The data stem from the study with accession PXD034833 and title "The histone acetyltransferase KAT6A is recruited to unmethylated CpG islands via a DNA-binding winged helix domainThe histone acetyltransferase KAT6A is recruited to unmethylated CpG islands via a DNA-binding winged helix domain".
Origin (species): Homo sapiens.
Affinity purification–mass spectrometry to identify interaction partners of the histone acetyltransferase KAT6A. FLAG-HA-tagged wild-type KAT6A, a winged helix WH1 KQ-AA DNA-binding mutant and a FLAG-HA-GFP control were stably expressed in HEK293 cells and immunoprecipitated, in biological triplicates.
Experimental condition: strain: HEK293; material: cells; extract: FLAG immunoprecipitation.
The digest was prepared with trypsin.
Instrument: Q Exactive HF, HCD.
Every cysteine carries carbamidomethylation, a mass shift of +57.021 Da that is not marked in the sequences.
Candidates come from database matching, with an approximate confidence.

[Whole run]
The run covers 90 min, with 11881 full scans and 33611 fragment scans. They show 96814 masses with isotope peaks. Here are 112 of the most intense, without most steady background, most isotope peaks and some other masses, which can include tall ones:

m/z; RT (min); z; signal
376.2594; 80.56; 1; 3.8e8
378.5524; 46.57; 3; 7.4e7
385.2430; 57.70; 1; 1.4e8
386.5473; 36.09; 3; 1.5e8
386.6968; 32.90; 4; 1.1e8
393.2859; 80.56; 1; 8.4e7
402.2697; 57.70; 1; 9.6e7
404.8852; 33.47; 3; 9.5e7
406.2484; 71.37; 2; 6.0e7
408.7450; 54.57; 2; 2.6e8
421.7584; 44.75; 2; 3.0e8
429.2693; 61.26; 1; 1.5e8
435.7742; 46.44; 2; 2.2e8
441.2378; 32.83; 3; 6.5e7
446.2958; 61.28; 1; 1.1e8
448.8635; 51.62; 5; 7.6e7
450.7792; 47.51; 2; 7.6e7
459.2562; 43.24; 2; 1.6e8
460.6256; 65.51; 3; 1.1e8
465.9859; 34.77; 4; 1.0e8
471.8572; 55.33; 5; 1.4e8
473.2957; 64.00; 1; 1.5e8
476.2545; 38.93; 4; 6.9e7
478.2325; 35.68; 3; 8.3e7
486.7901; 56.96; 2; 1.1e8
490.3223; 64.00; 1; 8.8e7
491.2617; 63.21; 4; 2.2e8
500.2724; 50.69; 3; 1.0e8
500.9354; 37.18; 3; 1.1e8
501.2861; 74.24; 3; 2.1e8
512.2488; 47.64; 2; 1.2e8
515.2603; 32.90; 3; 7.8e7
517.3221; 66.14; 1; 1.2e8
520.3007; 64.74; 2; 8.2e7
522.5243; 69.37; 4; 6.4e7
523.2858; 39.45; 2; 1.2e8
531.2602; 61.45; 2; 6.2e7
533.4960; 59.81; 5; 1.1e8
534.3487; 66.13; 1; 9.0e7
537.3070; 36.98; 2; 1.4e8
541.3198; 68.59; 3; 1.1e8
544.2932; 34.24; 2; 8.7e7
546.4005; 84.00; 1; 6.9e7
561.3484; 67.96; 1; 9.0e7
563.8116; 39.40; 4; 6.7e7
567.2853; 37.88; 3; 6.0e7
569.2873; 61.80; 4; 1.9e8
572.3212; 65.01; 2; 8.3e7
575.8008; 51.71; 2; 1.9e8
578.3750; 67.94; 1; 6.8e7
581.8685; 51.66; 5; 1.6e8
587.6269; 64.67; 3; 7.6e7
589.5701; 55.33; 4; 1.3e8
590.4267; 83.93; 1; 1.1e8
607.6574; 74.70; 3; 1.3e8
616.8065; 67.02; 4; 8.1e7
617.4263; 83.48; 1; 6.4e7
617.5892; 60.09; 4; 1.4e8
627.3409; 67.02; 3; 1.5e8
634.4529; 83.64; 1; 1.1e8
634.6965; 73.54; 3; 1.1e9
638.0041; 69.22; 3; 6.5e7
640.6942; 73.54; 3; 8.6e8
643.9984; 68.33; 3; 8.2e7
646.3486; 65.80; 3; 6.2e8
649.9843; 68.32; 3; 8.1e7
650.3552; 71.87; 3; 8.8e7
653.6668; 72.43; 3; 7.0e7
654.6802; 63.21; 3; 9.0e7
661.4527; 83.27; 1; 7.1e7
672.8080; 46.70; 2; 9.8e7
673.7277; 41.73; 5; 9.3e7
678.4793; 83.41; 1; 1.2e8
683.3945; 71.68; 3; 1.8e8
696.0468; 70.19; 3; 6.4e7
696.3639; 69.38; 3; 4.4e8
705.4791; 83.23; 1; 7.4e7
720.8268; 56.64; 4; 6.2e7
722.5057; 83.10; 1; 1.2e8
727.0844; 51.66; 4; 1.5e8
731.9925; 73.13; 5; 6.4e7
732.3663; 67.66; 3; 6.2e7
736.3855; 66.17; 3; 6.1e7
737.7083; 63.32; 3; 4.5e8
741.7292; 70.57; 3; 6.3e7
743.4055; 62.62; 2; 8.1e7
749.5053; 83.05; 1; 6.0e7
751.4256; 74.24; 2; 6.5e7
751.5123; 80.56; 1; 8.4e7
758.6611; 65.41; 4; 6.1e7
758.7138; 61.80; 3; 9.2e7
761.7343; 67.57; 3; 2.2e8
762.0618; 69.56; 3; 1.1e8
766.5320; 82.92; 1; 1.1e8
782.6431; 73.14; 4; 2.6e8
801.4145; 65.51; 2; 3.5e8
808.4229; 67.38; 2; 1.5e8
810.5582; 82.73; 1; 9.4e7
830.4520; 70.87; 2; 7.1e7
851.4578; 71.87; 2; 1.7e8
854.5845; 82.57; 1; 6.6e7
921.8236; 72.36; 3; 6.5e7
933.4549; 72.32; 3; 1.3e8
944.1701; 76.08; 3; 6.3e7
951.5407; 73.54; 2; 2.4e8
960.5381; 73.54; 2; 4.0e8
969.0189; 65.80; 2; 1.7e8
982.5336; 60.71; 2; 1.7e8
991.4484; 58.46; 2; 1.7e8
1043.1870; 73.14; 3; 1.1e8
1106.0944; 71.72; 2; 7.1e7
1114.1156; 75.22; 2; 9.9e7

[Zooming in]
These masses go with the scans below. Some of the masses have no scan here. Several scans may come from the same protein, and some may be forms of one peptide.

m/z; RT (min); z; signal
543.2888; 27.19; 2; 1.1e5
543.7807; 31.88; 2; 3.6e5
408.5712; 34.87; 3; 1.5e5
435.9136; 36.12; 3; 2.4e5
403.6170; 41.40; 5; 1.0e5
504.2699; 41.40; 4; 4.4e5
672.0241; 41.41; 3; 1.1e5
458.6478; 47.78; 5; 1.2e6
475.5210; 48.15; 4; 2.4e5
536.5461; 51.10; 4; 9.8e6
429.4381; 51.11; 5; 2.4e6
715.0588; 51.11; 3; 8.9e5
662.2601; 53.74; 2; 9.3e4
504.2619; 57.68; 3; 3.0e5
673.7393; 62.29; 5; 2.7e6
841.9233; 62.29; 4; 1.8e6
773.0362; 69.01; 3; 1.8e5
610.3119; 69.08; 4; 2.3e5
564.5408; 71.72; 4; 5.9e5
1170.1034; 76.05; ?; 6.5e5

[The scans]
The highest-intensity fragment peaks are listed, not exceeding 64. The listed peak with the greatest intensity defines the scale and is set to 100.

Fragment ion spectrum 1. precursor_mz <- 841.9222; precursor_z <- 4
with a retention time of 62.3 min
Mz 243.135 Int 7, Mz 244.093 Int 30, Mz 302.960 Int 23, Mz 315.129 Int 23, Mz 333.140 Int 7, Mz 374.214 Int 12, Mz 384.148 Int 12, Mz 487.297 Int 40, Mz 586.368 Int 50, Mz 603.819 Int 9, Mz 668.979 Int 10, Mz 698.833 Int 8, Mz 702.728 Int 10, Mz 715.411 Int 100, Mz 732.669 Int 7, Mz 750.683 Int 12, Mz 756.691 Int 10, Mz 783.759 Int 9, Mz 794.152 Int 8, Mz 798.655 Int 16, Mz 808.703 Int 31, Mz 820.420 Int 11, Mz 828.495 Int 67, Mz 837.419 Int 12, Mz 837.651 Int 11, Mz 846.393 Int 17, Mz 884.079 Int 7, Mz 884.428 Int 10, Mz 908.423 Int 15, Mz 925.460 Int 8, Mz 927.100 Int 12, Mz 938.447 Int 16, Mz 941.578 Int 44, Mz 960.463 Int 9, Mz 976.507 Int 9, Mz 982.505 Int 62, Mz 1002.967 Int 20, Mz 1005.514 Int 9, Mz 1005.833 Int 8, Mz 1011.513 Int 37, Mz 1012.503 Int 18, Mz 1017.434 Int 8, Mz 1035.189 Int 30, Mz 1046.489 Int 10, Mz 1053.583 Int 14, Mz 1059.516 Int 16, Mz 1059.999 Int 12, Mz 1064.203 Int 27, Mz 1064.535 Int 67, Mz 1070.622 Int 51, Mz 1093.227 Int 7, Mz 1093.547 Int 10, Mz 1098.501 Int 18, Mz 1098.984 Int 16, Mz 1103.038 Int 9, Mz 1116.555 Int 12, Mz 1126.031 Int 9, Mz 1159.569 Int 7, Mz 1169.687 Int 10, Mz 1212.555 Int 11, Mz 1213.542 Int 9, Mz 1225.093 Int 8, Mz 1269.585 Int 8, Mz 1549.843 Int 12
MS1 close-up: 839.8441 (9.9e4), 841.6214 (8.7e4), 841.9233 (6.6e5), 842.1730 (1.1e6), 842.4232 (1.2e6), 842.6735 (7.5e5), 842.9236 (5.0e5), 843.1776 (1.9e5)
Leading candidate: SSSASPQEQDQDRRKDWGHVELLEVLQAR (very high)
Source protein: DNA-directed RNA polymerase, mitochondrial (POLRMT, O00411)
Assigned peaks: 243.135: internal EL | 244.093: b3-H2O | 315.129: b4-H2O | 333.140: b4 | 374.214: y3 | 487.297: y4 | 586.368: y5 | 715.411: y6 | 732.669: b19(3+) | 808.703: b21(3+) | 828.495: y7 | 837.419: precursor-H2O(4+) | 837.651: precursor-NH3(4+) | 846.393: b22(3+) | 884.079: b23(3+) | 908.423: b16(2+) | 927.100: b24(3+) | 941.578: y8 | 982.505: y24(3+) | 1011.513: y25(3+) | 1035.189: y26(3+) | 1053.583: y9-NH3 | 1064.203: b28(3+) | 1064.535: b28(3+) isotope | 1070.622: y9 | 1093.227: y28(3+) | 1098.501: b19(2+) | 1169.687: y10 | 1212.555: b21(2+) | 1549.843: y13

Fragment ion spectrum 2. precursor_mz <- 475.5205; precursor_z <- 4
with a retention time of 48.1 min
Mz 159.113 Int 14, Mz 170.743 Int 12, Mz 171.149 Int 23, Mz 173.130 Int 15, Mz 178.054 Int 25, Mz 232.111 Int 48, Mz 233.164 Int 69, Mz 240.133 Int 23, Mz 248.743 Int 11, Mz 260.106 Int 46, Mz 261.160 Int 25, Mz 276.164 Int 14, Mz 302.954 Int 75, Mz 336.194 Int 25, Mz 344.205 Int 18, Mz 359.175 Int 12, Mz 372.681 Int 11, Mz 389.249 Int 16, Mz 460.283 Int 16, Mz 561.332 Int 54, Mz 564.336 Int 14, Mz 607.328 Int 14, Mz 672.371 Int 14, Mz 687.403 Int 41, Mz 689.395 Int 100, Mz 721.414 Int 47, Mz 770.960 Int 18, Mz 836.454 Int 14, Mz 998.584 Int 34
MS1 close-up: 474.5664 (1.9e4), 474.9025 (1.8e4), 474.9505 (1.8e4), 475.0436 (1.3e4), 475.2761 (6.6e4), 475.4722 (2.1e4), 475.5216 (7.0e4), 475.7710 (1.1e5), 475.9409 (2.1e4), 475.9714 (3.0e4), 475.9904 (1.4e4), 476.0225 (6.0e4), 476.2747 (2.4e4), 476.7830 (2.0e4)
Leading candidate: VCVVSVEKPTLPSKEVK (high)
Source protein: DNA-directed RNA polymerase, mitochondrial (POLRMT, O00411)
Assigned peaks: 232.111: a2 | 260.106: b2 | 344.205: y6(2+) | 359.175: b3 | 687.403: y6 | 721.414: y13(2+) | 998.584: y9

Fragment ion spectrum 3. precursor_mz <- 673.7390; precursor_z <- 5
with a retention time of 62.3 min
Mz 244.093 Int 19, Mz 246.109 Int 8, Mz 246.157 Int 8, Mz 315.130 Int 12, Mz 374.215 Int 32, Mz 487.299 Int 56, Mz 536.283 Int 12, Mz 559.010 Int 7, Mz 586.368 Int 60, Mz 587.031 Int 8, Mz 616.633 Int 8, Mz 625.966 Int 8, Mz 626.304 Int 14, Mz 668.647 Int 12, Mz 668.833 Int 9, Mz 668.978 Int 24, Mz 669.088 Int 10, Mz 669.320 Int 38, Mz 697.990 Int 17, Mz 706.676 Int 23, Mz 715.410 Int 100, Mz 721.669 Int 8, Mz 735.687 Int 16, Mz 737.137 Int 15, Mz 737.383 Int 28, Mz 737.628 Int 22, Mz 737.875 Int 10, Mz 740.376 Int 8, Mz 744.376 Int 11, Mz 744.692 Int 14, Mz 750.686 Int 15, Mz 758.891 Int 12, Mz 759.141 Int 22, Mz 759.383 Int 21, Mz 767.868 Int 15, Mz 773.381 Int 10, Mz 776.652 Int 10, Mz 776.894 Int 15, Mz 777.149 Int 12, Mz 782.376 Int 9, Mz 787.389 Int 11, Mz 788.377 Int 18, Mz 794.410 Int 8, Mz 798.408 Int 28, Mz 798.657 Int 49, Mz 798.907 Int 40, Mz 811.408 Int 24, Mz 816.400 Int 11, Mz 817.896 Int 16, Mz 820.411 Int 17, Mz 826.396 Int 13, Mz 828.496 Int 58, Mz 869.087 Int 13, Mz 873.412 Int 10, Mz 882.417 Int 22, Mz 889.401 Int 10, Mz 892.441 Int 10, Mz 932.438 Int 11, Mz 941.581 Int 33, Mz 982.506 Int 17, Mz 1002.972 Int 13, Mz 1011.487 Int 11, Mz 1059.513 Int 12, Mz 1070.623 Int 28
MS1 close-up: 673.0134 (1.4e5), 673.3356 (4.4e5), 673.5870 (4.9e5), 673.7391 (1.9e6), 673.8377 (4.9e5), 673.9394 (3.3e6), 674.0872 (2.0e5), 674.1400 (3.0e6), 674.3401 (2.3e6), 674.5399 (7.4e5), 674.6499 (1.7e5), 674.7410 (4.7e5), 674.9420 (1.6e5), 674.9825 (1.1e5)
Same neutral mass as scan 1, at another charge and at about the same time. The peaks in common include scan 1's y3, y4, y5, y6, y7, y8, y9 and y24(3+).
Leading candidate: SSSASPQEQDQDRRKDWGHVELLEVLQAR (high)
Source protein: DNA-directed RNA polymerase, mitochondrial (POLRMT, O00411)
Assigned peaks: 244.093: b3-H2O | 246.109: internal SSA | 246.157: y2 | 315.130: b4-H2O | 374.215: y3 | 487.299: y4 | 586.368: y5 | 715.410: y6 | 828.496: y7 | 941.581: y8 | 982.506: y24(3+) | 1070.623: y9

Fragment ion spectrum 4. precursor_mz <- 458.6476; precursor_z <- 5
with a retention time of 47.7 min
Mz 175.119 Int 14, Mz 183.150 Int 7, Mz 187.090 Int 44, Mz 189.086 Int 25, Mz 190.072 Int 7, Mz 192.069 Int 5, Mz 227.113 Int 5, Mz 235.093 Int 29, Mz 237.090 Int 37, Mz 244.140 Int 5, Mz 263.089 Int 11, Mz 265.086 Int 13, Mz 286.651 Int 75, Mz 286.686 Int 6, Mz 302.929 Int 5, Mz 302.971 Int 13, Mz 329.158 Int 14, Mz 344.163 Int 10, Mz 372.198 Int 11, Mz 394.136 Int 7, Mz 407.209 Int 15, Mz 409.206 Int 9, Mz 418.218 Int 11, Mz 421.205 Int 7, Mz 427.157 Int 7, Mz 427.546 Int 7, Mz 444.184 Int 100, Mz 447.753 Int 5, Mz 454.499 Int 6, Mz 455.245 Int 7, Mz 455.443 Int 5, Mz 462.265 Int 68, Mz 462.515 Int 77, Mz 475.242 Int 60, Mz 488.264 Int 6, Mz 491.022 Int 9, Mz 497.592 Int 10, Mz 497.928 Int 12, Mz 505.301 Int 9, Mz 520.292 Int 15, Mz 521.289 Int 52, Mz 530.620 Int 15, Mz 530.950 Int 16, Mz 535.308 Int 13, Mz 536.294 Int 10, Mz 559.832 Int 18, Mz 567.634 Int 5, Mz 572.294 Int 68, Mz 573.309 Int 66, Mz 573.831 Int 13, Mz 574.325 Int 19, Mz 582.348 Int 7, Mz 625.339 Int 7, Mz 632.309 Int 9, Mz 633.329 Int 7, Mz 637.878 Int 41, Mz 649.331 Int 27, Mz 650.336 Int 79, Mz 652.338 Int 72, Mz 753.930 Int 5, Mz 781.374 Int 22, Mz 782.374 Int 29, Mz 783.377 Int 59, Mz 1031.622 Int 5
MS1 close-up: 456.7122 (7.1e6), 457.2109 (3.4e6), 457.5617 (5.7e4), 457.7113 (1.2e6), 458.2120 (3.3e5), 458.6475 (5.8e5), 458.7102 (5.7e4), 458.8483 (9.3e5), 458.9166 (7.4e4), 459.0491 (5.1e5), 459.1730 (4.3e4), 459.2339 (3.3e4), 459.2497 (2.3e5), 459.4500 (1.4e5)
Leading candidate: RGDDSRPGPWRPLVKPGGWR (very high)
Source protein: Eukaryotic translation initiation factor 3 subunit A (EIF3A, Q14152)
Assigned peaks: 175.119: y1 | 286.651: y5(2+) | 329.158: b3 | 344.163: b6(2+) | 418.218: y3 | 427.157: b4-NH3 | 427.546: b11(3+) | 444.184: b4 | 455.245: precursor-NH3(5+) | 455.443: precursor-NH3(5+) isotope | 475.242: y4 | 497.592: b13(3+) | 497.928: b13(3+) isotope | 505.301: y9(2+) | 530.620: b14(3+) | 530.950: b14(3+) isotope | 572.294: y5 | 573.309: b15(3+) | 632.309: b11-NH3(2+)

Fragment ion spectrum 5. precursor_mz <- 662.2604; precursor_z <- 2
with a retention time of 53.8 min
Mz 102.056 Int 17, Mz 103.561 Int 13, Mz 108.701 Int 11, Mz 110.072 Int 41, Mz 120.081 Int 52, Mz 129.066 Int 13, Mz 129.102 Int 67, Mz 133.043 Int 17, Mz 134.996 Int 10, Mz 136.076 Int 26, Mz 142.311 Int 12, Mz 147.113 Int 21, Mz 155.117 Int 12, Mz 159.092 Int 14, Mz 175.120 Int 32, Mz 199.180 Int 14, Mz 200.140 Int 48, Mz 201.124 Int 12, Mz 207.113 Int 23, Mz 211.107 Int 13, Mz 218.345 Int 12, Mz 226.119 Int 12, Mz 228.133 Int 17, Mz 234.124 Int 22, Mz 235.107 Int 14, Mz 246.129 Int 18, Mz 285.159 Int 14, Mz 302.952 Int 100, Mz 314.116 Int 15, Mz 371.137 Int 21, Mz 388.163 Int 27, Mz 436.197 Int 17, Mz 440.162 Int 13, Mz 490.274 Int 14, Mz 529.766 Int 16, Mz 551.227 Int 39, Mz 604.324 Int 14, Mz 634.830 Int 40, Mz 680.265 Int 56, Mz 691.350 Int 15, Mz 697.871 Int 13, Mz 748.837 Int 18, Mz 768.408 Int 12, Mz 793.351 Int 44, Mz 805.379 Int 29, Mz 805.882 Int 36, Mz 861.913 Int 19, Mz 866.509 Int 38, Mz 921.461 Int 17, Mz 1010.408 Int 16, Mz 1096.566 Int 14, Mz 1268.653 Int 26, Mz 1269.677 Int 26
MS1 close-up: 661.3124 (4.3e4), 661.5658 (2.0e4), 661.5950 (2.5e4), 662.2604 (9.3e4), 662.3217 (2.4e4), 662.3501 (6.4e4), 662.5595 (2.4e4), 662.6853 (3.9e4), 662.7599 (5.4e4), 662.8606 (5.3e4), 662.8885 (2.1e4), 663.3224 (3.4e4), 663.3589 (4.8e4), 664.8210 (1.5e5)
Leading candidate: [-17.0265]-QMAGCLEDCTR (very high)
Source protein: DNA-directed RNA polymerase, mitochondrial (POLRMT, O00411)
Assigned peaks: 102.056: imm(E) | 133.043: imm(C(cam)) | 175.120: y1 | 314.116: b3 | 371.137: b4 | 436.197: y3 | 551.227: y4 | 680.265: y5 | 793.351: y6 | 1010.408: y8

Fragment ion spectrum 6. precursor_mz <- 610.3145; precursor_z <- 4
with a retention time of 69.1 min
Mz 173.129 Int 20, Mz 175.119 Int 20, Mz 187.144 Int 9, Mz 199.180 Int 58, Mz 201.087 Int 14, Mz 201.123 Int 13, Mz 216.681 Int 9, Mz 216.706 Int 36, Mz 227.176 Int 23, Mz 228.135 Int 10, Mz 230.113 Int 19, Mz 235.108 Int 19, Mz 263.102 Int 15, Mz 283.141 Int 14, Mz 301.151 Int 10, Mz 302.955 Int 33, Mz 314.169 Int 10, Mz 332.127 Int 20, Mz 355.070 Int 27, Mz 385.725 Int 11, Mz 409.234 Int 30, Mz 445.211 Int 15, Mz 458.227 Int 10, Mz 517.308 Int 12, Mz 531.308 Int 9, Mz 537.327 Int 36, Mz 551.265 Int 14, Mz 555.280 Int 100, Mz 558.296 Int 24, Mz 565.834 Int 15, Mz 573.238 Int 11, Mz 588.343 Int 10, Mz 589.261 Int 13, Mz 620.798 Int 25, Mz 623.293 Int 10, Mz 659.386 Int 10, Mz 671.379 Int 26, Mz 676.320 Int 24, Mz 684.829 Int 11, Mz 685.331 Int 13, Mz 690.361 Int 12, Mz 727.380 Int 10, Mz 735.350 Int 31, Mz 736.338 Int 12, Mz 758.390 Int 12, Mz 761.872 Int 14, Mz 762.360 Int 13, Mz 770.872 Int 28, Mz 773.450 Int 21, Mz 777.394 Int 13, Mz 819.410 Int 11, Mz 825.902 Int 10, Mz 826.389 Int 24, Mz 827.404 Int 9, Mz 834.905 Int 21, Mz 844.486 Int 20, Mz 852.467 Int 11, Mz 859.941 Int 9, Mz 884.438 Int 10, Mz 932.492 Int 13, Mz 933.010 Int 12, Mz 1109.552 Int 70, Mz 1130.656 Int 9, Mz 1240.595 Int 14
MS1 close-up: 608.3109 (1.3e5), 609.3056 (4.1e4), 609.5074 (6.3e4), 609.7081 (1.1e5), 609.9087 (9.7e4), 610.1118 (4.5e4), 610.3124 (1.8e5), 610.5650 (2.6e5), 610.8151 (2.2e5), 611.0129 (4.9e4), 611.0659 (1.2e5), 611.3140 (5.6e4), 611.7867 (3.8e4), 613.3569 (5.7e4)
Leading candidate: LLAEMLVQATQMPCSLDKPHR (very high)
Source protein: DNA-directed RNA polymerase, mitochondrial (POLRMT, O00411)
Assigned peaks: 173.129: internal SL-CO | 175.119: y1 | 199.180: a2 | 201.087: internal AE | 201.123: internal SL | 227.176: b2 | 228.135: internal VQ | 230.113: internal TQ | 283.141: internal QAT-H2O | 301.151: internal QAT | 314.169: internal LAE | 332.127: internal AEM | 409.234: y3 | 445.211: internal LAEM | 537.327: y4 | 555.280: y9(2+) | 558.296: b5 | 573.238: internal PCSLD | 620.798: y10(2+) | 671.379: b6 | 676.320: y11-NH3(2+) | 684.829: y11(2+) | 685.331: y11(2+) isotope | 735.350: y12(2+) | 761.872: y13-H2O(2+) | 762.360: y13-NH3(2+) | 770.872: y13(2+) | 825.902: y14-H2O(2+) | 826.389: y14-NH3(2+) | 834.905: y14(2+) | 852.467: y7 | 884.438: y15(2+) | 1109.552: y9 | 1240.595: y10
Apparently also in the isolation window: LITIEINPDCAAITQR, 3+, precursor 609.99. Ions: 517.308: y4 | 588.343: y5 | 659.386: y6 | 819.410: y7

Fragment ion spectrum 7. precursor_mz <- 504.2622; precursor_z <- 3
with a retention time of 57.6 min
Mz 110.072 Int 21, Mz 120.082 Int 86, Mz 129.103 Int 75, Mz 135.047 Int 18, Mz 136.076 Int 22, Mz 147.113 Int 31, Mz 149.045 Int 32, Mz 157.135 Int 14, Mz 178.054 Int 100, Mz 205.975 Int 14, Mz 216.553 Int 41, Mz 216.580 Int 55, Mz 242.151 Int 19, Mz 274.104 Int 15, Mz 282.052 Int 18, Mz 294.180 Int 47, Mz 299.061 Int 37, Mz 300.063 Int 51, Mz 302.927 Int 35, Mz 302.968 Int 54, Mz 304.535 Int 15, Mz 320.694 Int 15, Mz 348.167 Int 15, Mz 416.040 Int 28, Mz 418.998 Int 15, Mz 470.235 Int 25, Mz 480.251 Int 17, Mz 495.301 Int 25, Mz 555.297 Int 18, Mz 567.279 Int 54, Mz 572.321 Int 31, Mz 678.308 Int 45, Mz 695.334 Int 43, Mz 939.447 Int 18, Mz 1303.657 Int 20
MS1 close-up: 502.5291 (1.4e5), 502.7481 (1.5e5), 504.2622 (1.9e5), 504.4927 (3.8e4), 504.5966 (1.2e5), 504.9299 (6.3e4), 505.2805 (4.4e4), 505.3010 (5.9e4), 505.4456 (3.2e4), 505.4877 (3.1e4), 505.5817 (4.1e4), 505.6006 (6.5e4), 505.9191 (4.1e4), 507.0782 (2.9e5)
Leading candidate: AKLQMPFQSGEFK (very high)
Source protein: DNA-directed RNA polymerase, mitochondrial (POLRMT, O00411)
Assigned peaks: 120.082: imm(F) | 129.103: y1-H2O | 147.113: y1 | 274.104: internal SGE | 294.180: y2 | 348.167: y6(2+) | 470.235: y8(2+) | 480.251: y4 | 555.297: b5-NH3 | 567.279: y5 | 572.321: b5 | 678.308: y6-NH3 | 695.334: y6 | 939.447: y8

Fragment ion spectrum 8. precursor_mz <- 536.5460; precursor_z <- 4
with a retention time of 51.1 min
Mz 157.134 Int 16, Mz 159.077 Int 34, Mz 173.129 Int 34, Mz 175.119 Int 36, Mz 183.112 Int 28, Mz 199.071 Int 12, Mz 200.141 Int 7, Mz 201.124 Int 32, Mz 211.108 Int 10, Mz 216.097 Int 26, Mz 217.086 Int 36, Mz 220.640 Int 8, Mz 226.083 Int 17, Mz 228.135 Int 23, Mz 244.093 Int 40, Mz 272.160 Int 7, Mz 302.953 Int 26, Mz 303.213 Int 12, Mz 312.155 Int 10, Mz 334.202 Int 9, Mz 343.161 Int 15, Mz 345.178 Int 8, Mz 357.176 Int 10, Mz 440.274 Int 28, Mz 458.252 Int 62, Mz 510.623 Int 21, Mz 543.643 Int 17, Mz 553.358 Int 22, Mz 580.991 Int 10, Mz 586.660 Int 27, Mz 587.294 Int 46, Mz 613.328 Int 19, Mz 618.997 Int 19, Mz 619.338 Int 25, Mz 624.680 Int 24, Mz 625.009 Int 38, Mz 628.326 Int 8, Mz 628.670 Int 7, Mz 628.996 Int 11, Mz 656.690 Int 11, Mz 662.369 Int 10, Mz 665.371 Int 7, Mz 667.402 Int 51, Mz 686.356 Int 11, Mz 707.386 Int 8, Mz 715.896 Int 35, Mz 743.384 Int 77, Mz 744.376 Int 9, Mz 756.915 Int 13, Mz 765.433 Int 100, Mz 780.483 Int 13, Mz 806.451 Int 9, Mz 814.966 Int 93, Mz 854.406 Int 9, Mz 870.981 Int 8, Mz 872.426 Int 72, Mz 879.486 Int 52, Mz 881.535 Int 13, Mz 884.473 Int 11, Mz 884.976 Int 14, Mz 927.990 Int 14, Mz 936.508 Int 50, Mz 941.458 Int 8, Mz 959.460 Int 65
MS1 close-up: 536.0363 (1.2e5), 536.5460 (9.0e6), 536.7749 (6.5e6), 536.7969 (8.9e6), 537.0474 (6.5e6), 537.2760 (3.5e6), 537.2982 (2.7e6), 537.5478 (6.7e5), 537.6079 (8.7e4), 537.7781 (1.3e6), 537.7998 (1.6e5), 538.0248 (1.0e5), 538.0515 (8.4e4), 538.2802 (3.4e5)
Leading candidate: SAINEVVTREYTINIHKR (very high)
Source protein: Large ribosomal subunit protein eL31 (RPL31, P62899)
Assigned peaks: 159.077: b2 | 175.119: y1 | 200.141: internal IN-CO | 216.097: internal NE-CO | 220.640: y3(2+) | 226.083: internal NE-H2O | 228.135: internal IN | 244.093: internal NE | 272.160: b3 | 303.213: y2 | 334.202: y5(2+) | 343.161: internal NEV | 357.176: internal INE | 440.274: y3 | 510.623: y12(3+) | 543.643: y13(3+) | 553.358: y4 | 586.660: y14(3+) | 624.680: y15(3+) | 625.009: y15(3+) isotope | 662.369: y16(3+) | 665.371: y10(2+) | 667.402: y5 | 707.386: y11-NH3(2+) | 715.896: y11(2+) | 756.915: y12-NH3(2+) | 765.433: y12(2+) | 780.483: y6 | 806.451: y13-NH3(2+) | 814.966: y13(2+) | 870.981: y14-NH3(2+) | 879.486: y14(2+) | 881.535: y7 | 927.990: y15-NH3(2+) | 936.508: y15(2+)
Apparently also in the isolation window: LSEGVEPWR, 2+, precursor 536.77. Ions: 201.124: b2 | 458.252: y3 | 587.294: y4 | 743.384: y6 | 872.426: y7 | 959.460: y8

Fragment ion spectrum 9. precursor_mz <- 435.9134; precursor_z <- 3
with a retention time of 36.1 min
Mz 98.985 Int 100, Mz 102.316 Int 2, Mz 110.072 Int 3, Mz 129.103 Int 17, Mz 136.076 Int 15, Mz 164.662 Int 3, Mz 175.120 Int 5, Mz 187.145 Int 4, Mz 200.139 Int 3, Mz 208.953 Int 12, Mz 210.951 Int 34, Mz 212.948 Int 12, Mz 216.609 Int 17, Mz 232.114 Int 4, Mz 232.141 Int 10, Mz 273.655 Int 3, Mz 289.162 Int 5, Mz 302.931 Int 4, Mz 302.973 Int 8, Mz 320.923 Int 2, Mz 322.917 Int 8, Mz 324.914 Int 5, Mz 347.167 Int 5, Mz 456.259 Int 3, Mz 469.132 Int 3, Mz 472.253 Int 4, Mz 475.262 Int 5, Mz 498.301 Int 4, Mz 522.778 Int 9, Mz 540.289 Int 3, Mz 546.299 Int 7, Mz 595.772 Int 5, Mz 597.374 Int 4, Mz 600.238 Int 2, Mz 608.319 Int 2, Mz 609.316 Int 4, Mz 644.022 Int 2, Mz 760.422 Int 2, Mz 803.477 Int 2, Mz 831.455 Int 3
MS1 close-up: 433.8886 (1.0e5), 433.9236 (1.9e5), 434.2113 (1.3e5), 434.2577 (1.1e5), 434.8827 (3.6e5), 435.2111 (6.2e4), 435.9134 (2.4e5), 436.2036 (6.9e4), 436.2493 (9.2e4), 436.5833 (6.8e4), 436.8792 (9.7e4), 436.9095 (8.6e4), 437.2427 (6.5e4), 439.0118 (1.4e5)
Leading candidate: LLRDVYAKDGR (very high)
Source protein: DNA-directed RNA polymerase, mitochondrial (POLRMT, O00411)
Assigned peaks: 136.076: imm(Y) | 175.120: y1 | 232.141: y2 | 273.655: y5(2+) | 347.167: y3 | 475.262: y4 | 498.301: b4 | 540.289: y9(2+) | 546.299: y5 | 597.374: b5

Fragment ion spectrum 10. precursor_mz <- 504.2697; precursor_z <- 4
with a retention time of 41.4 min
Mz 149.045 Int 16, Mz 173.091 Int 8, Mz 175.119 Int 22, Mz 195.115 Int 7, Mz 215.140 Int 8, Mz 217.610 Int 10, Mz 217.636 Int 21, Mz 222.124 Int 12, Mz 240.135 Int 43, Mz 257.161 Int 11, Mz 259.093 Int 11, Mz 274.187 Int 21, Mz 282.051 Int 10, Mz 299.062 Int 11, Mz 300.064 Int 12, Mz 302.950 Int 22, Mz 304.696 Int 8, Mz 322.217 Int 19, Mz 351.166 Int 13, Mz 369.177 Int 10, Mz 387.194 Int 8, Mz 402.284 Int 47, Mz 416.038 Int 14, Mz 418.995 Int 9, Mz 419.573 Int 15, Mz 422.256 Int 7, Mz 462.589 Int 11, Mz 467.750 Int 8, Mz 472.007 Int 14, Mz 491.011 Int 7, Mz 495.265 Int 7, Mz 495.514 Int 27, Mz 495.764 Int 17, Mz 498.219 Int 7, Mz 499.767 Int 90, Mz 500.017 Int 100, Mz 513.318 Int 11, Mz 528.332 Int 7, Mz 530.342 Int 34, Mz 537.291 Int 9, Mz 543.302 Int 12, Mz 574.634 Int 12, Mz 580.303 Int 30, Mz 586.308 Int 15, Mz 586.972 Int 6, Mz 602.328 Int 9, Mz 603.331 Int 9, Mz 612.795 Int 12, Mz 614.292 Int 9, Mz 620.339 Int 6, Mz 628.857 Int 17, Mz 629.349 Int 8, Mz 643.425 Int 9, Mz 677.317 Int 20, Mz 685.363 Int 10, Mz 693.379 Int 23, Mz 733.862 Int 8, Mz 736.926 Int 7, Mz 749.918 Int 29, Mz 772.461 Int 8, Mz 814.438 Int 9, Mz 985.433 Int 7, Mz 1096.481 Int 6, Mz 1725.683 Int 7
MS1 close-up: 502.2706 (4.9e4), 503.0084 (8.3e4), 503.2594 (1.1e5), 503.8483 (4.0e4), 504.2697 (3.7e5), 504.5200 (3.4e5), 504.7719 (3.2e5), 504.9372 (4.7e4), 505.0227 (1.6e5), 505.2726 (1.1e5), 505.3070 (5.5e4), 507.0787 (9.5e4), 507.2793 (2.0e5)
Leading candidate: EKEELEQREAELQKVR (very high)
Source protein: Eukaryotic translation initiation factor 3 subunit A (EIF3A, Q14152)
Assigned peaks: 175.119: y1 | 240.135: b2-H2O | 257.161: y2-NH3 | 259.093: internal EE | 274.187: y2 | 322.217: y5(2+) | 369.177: b3-H2O | 387.194: b3 | 402.284: y3 | 419.573: y10(3+) | 422.256: y7(2+) | 462.589: y11(3+) | 472.007: y15(4+) | 498.219: b4-H2O | 499.767: precursor-H2O(4+) | 500.017: precursor-NH3(4+) | 513.318: y4-NH3 | 530.342: y4 | 543.302: y13(3+) | 586.308: y14(3+) | 612.795: b10-H2O(2+) | 620.339: y10-NH3(2+) | 628.857: y10(2+) | 643.425: y5 | 677.317: b11-H2O(2+) | 693.379: y11(2+) | 733.862: b12-H2O(2+) | 749.918: y12(2+) | 772.461: y6 | 814.438: y13(2+)

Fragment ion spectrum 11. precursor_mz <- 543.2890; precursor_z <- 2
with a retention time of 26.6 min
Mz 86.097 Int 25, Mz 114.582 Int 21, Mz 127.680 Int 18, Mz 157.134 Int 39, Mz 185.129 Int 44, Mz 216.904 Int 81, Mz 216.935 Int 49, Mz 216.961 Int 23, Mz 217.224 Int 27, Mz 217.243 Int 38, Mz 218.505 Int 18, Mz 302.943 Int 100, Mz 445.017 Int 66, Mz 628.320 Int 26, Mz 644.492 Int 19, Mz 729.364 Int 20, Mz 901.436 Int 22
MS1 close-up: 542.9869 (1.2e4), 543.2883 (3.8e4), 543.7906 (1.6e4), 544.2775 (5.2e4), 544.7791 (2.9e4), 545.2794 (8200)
Leading candidate: IAATTGNGQPR (high)
Source protein: Isoform 1A of Mitogen-activated protein kinase kinase kinase 7 (MAP3K7, O43318-2)
Assigned peaks: 86.097: imm(L/I) | 157.134: a2 | 185.129: b2 | 628.320: y6 | 729.364: y7 | 901.436: y9

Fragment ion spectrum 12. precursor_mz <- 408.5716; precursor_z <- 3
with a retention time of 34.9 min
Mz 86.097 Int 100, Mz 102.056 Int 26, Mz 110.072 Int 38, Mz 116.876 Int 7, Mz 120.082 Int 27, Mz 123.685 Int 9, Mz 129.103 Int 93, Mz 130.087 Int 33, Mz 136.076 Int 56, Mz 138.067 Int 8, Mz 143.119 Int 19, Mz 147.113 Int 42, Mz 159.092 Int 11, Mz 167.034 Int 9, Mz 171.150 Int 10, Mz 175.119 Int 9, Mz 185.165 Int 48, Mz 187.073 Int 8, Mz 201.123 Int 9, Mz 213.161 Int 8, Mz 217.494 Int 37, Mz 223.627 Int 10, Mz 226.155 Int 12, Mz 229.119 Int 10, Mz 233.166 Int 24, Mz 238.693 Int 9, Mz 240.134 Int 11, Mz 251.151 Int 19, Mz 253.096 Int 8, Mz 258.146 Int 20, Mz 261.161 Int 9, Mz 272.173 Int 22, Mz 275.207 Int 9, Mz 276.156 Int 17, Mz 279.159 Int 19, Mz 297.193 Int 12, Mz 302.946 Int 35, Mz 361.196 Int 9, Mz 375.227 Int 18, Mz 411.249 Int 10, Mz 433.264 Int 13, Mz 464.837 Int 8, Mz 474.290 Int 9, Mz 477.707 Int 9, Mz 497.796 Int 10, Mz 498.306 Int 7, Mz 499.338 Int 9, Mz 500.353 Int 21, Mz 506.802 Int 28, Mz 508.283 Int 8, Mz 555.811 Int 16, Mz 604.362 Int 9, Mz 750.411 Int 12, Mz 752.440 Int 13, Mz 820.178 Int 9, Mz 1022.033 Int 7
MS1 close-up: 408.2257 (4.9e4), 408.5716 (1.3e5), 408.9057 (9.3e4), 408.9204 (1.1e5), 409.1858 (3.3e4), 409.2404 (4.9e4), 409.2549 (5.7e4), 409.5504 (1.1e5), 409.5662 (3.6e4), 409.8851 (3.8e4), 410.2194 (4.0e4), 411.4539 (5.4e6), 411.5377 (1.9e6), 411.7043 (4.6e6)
Leading candidate: LHKELEVVEK (very high)
Source protein: Microtubule cross-linking factor 2 (MTCL2, O94964)
Assigned peaks: 86.097: imm(L/I) | 102.056: imm(E) | 110.072: imm(H) | 129.103: y1-H2O | 130.087: y1-NH3 | 147.113: y1 | 251.151: b2 | 258.146: y2-H2O | 276.156: y2 | 375.227: y3 | 474.290: y4 | 508.283: b4 | 555.811: y9(2+) | 750.411: b6

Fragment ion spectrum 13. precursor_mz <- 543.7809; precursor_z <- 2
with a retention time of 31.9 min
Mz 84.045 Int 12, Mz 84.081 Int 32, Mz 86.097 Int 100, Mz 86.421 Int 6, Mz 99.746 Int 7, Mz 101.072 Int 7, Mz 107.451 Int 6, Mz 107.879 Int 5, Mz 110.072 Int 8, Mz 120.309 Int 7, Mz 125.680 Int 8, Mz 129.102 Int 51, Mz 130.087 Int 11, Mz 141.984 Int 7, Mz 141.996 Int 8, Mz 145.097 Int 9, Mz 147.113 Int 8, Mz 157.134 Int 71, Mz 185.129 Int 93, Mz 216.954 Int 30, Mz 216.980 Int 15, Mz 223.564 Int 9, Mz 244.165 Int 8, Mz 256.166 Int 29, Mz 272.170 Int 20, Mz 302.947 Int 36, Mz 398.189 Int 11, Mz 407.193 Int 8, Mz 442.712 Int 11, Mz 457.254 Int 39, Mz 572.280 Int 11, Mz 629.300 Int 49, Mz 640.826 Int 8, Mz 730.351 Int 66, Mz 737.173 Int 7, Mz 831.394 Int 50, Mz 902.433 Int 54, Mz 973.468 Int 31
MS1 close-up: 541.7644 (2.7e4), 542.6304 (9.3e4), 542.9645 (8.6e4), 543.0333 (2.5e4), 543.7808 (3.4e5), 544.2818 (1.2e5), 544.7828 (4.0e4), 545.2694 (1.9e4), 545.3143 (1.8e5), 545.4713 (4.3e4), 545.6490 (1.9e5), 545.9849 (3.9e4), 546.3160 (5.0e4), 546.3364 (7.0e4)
Against scan 11, the neutral mass is about 0.98 Da heavier. The peaks in common include that scan's b2. Shifted by that mass: that scan's y6 to 629.300, y7 to 730.351, y9 to 902.433.
Leading candidate: IAATTGN[+0.9840]GQPR (very high)
Source protein: Isoform 1A of Mitogen-activated protein kinase kinase kinase 7 (MAP3K7, O43318-2)
Assigned peaks: 84.045: imm(Q-NH3) | 86.097: imm(L/I) | 101.072: imm(Q) | 157.134: a2 | 185.129: b2 | 256.166: b3 | 272.170: y2 | 407.193: y8-H2O(2+) | 442.712: y9-H2O(2+) | 457.254: y4 | 572.280: y5 | 629.300: y6 | 730.351: y7 | 831.394: y8 | 902.433: y9 | 973.468: y10

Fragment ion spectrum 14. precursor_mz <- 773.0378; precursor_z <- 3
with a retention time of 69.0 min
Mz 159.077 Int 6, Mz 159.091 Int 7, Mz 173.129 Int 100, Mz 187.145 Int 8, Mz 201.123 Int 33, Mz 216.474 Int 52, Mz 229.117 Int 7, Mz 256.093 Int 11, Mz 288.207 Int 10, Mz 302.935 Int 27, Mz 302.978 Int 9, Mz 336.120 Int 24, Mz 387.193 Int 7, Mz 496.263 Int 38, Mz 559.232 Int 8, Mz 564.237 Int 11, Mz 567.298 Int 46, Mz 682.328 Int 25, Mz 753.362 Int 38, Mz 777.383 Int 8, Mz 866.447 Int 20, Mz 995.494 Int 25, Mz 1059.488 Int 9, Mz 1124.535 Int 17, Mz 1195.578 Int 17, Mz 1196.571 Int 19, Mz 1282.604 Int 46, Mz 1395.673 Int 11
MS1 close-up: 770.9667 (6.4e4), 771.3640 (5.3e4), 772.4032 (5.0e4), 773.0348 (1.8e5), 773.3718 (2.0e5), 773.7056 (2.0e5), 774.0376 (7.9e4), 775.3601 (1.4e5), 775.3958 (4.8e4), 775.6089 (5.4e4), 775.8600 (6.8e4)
Leading candidate: SLYGDLDSALSAEELADAPHSR (very high)
Source protein: Microtubule cross-linking factor 2 (MTCL2, O94964)
Assigned peaks: 159.077: internal SA | 173.129: a2 | 201.123: b2 | 229.117: internal DL | 336.120: internal YGD | 496.263: y4 | 567.298: y5 | 682.328: y6 | 753.362: y7 | 777.383: y15(2+) | 866.447: y8 | 995.494: y9 | 1124.535: y10 | 1195.578: y11 | 1196.571: y11 isotope | 1282.604: y12 | 1395.673: y13

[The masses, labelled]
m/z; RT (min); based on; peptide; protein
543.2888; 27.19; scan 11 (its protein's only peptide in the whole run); IAATTGNGQPR; MAP3K7 (rests on one peptide)
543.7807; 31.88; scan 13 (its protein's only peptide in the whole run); IAATTGN[+0.9840]GQPR; MAP3K7 (rests on one peptide)
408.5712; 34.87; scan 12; LHKELEVVEK; MTCL2
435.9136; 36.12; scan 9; LLRDVYAKDGR; POLRMT
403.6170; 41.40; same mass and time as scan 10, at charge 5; EKEELEQREAELQKVR; EIF3A
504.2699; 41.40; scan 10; EKEELEQREAELQKVR; EIF3A
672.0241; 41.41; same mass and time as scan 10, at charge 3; EKEELEQREAELQKVR; EIF3A
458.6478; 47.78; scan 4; RGDDSRPGPWRPLVKPGGWR; EIF3A
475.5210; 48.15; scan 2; VCVVSVEKPTLPSKEVK; POLRMT
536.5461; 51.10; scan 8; SAINEVVTREYTINIHKR; RPL31
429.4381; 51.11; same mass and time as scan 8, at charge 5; SAINEVVTREYTINIHKR; RPL31
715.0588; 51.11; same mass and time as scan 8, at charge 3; SAINEVVTREYTINIHKR; RPL31
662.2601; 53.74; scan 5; [-17.0265]-QMAGCLEDCTR; POLRMT
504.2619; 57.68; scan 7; AKLQMPFQSGEFK; POLRMT
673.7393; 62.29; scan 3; SSSASPQEQDQDRRKDWGHVELLEVLQAR; POLRMT
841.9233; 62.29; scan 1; SSSASPQEQDQDRRKDWGHVELLEVLQAR; POLRMT
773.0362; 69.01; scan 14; SLYGDLDSALSAEELADAPHSR; MTCL2
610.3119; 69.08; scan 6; LLAEMLVQATQMPCSLDKPHR; POLRMT
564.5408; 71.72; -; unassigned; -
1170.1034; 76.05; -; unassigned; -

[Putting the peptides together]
- Scans 1, 2, 3, 5, 6, 7 and 9: 6 peptides of DNA-directed RNA polymerase, mitochondrial (POLRMT, O00411). These scans cover residues 41-69, 142-154, 170-180, 373-383, 412-428 and 578-598 of its 1230 residues.
- Scans 4 and 10: 2 peptides of Eukaryotic translation initiation factor 3 subunit A (EIF3A, Q14152). These scans cover residues 590-605 and 1160-1179 of its 1382 residues.
- Scans 12 and 14: 2 peptides of Microtubule cross-linking factor 2 (MTCL2, O94964). These scans cover residues 313-322 and 421-442 of its 1661 residues.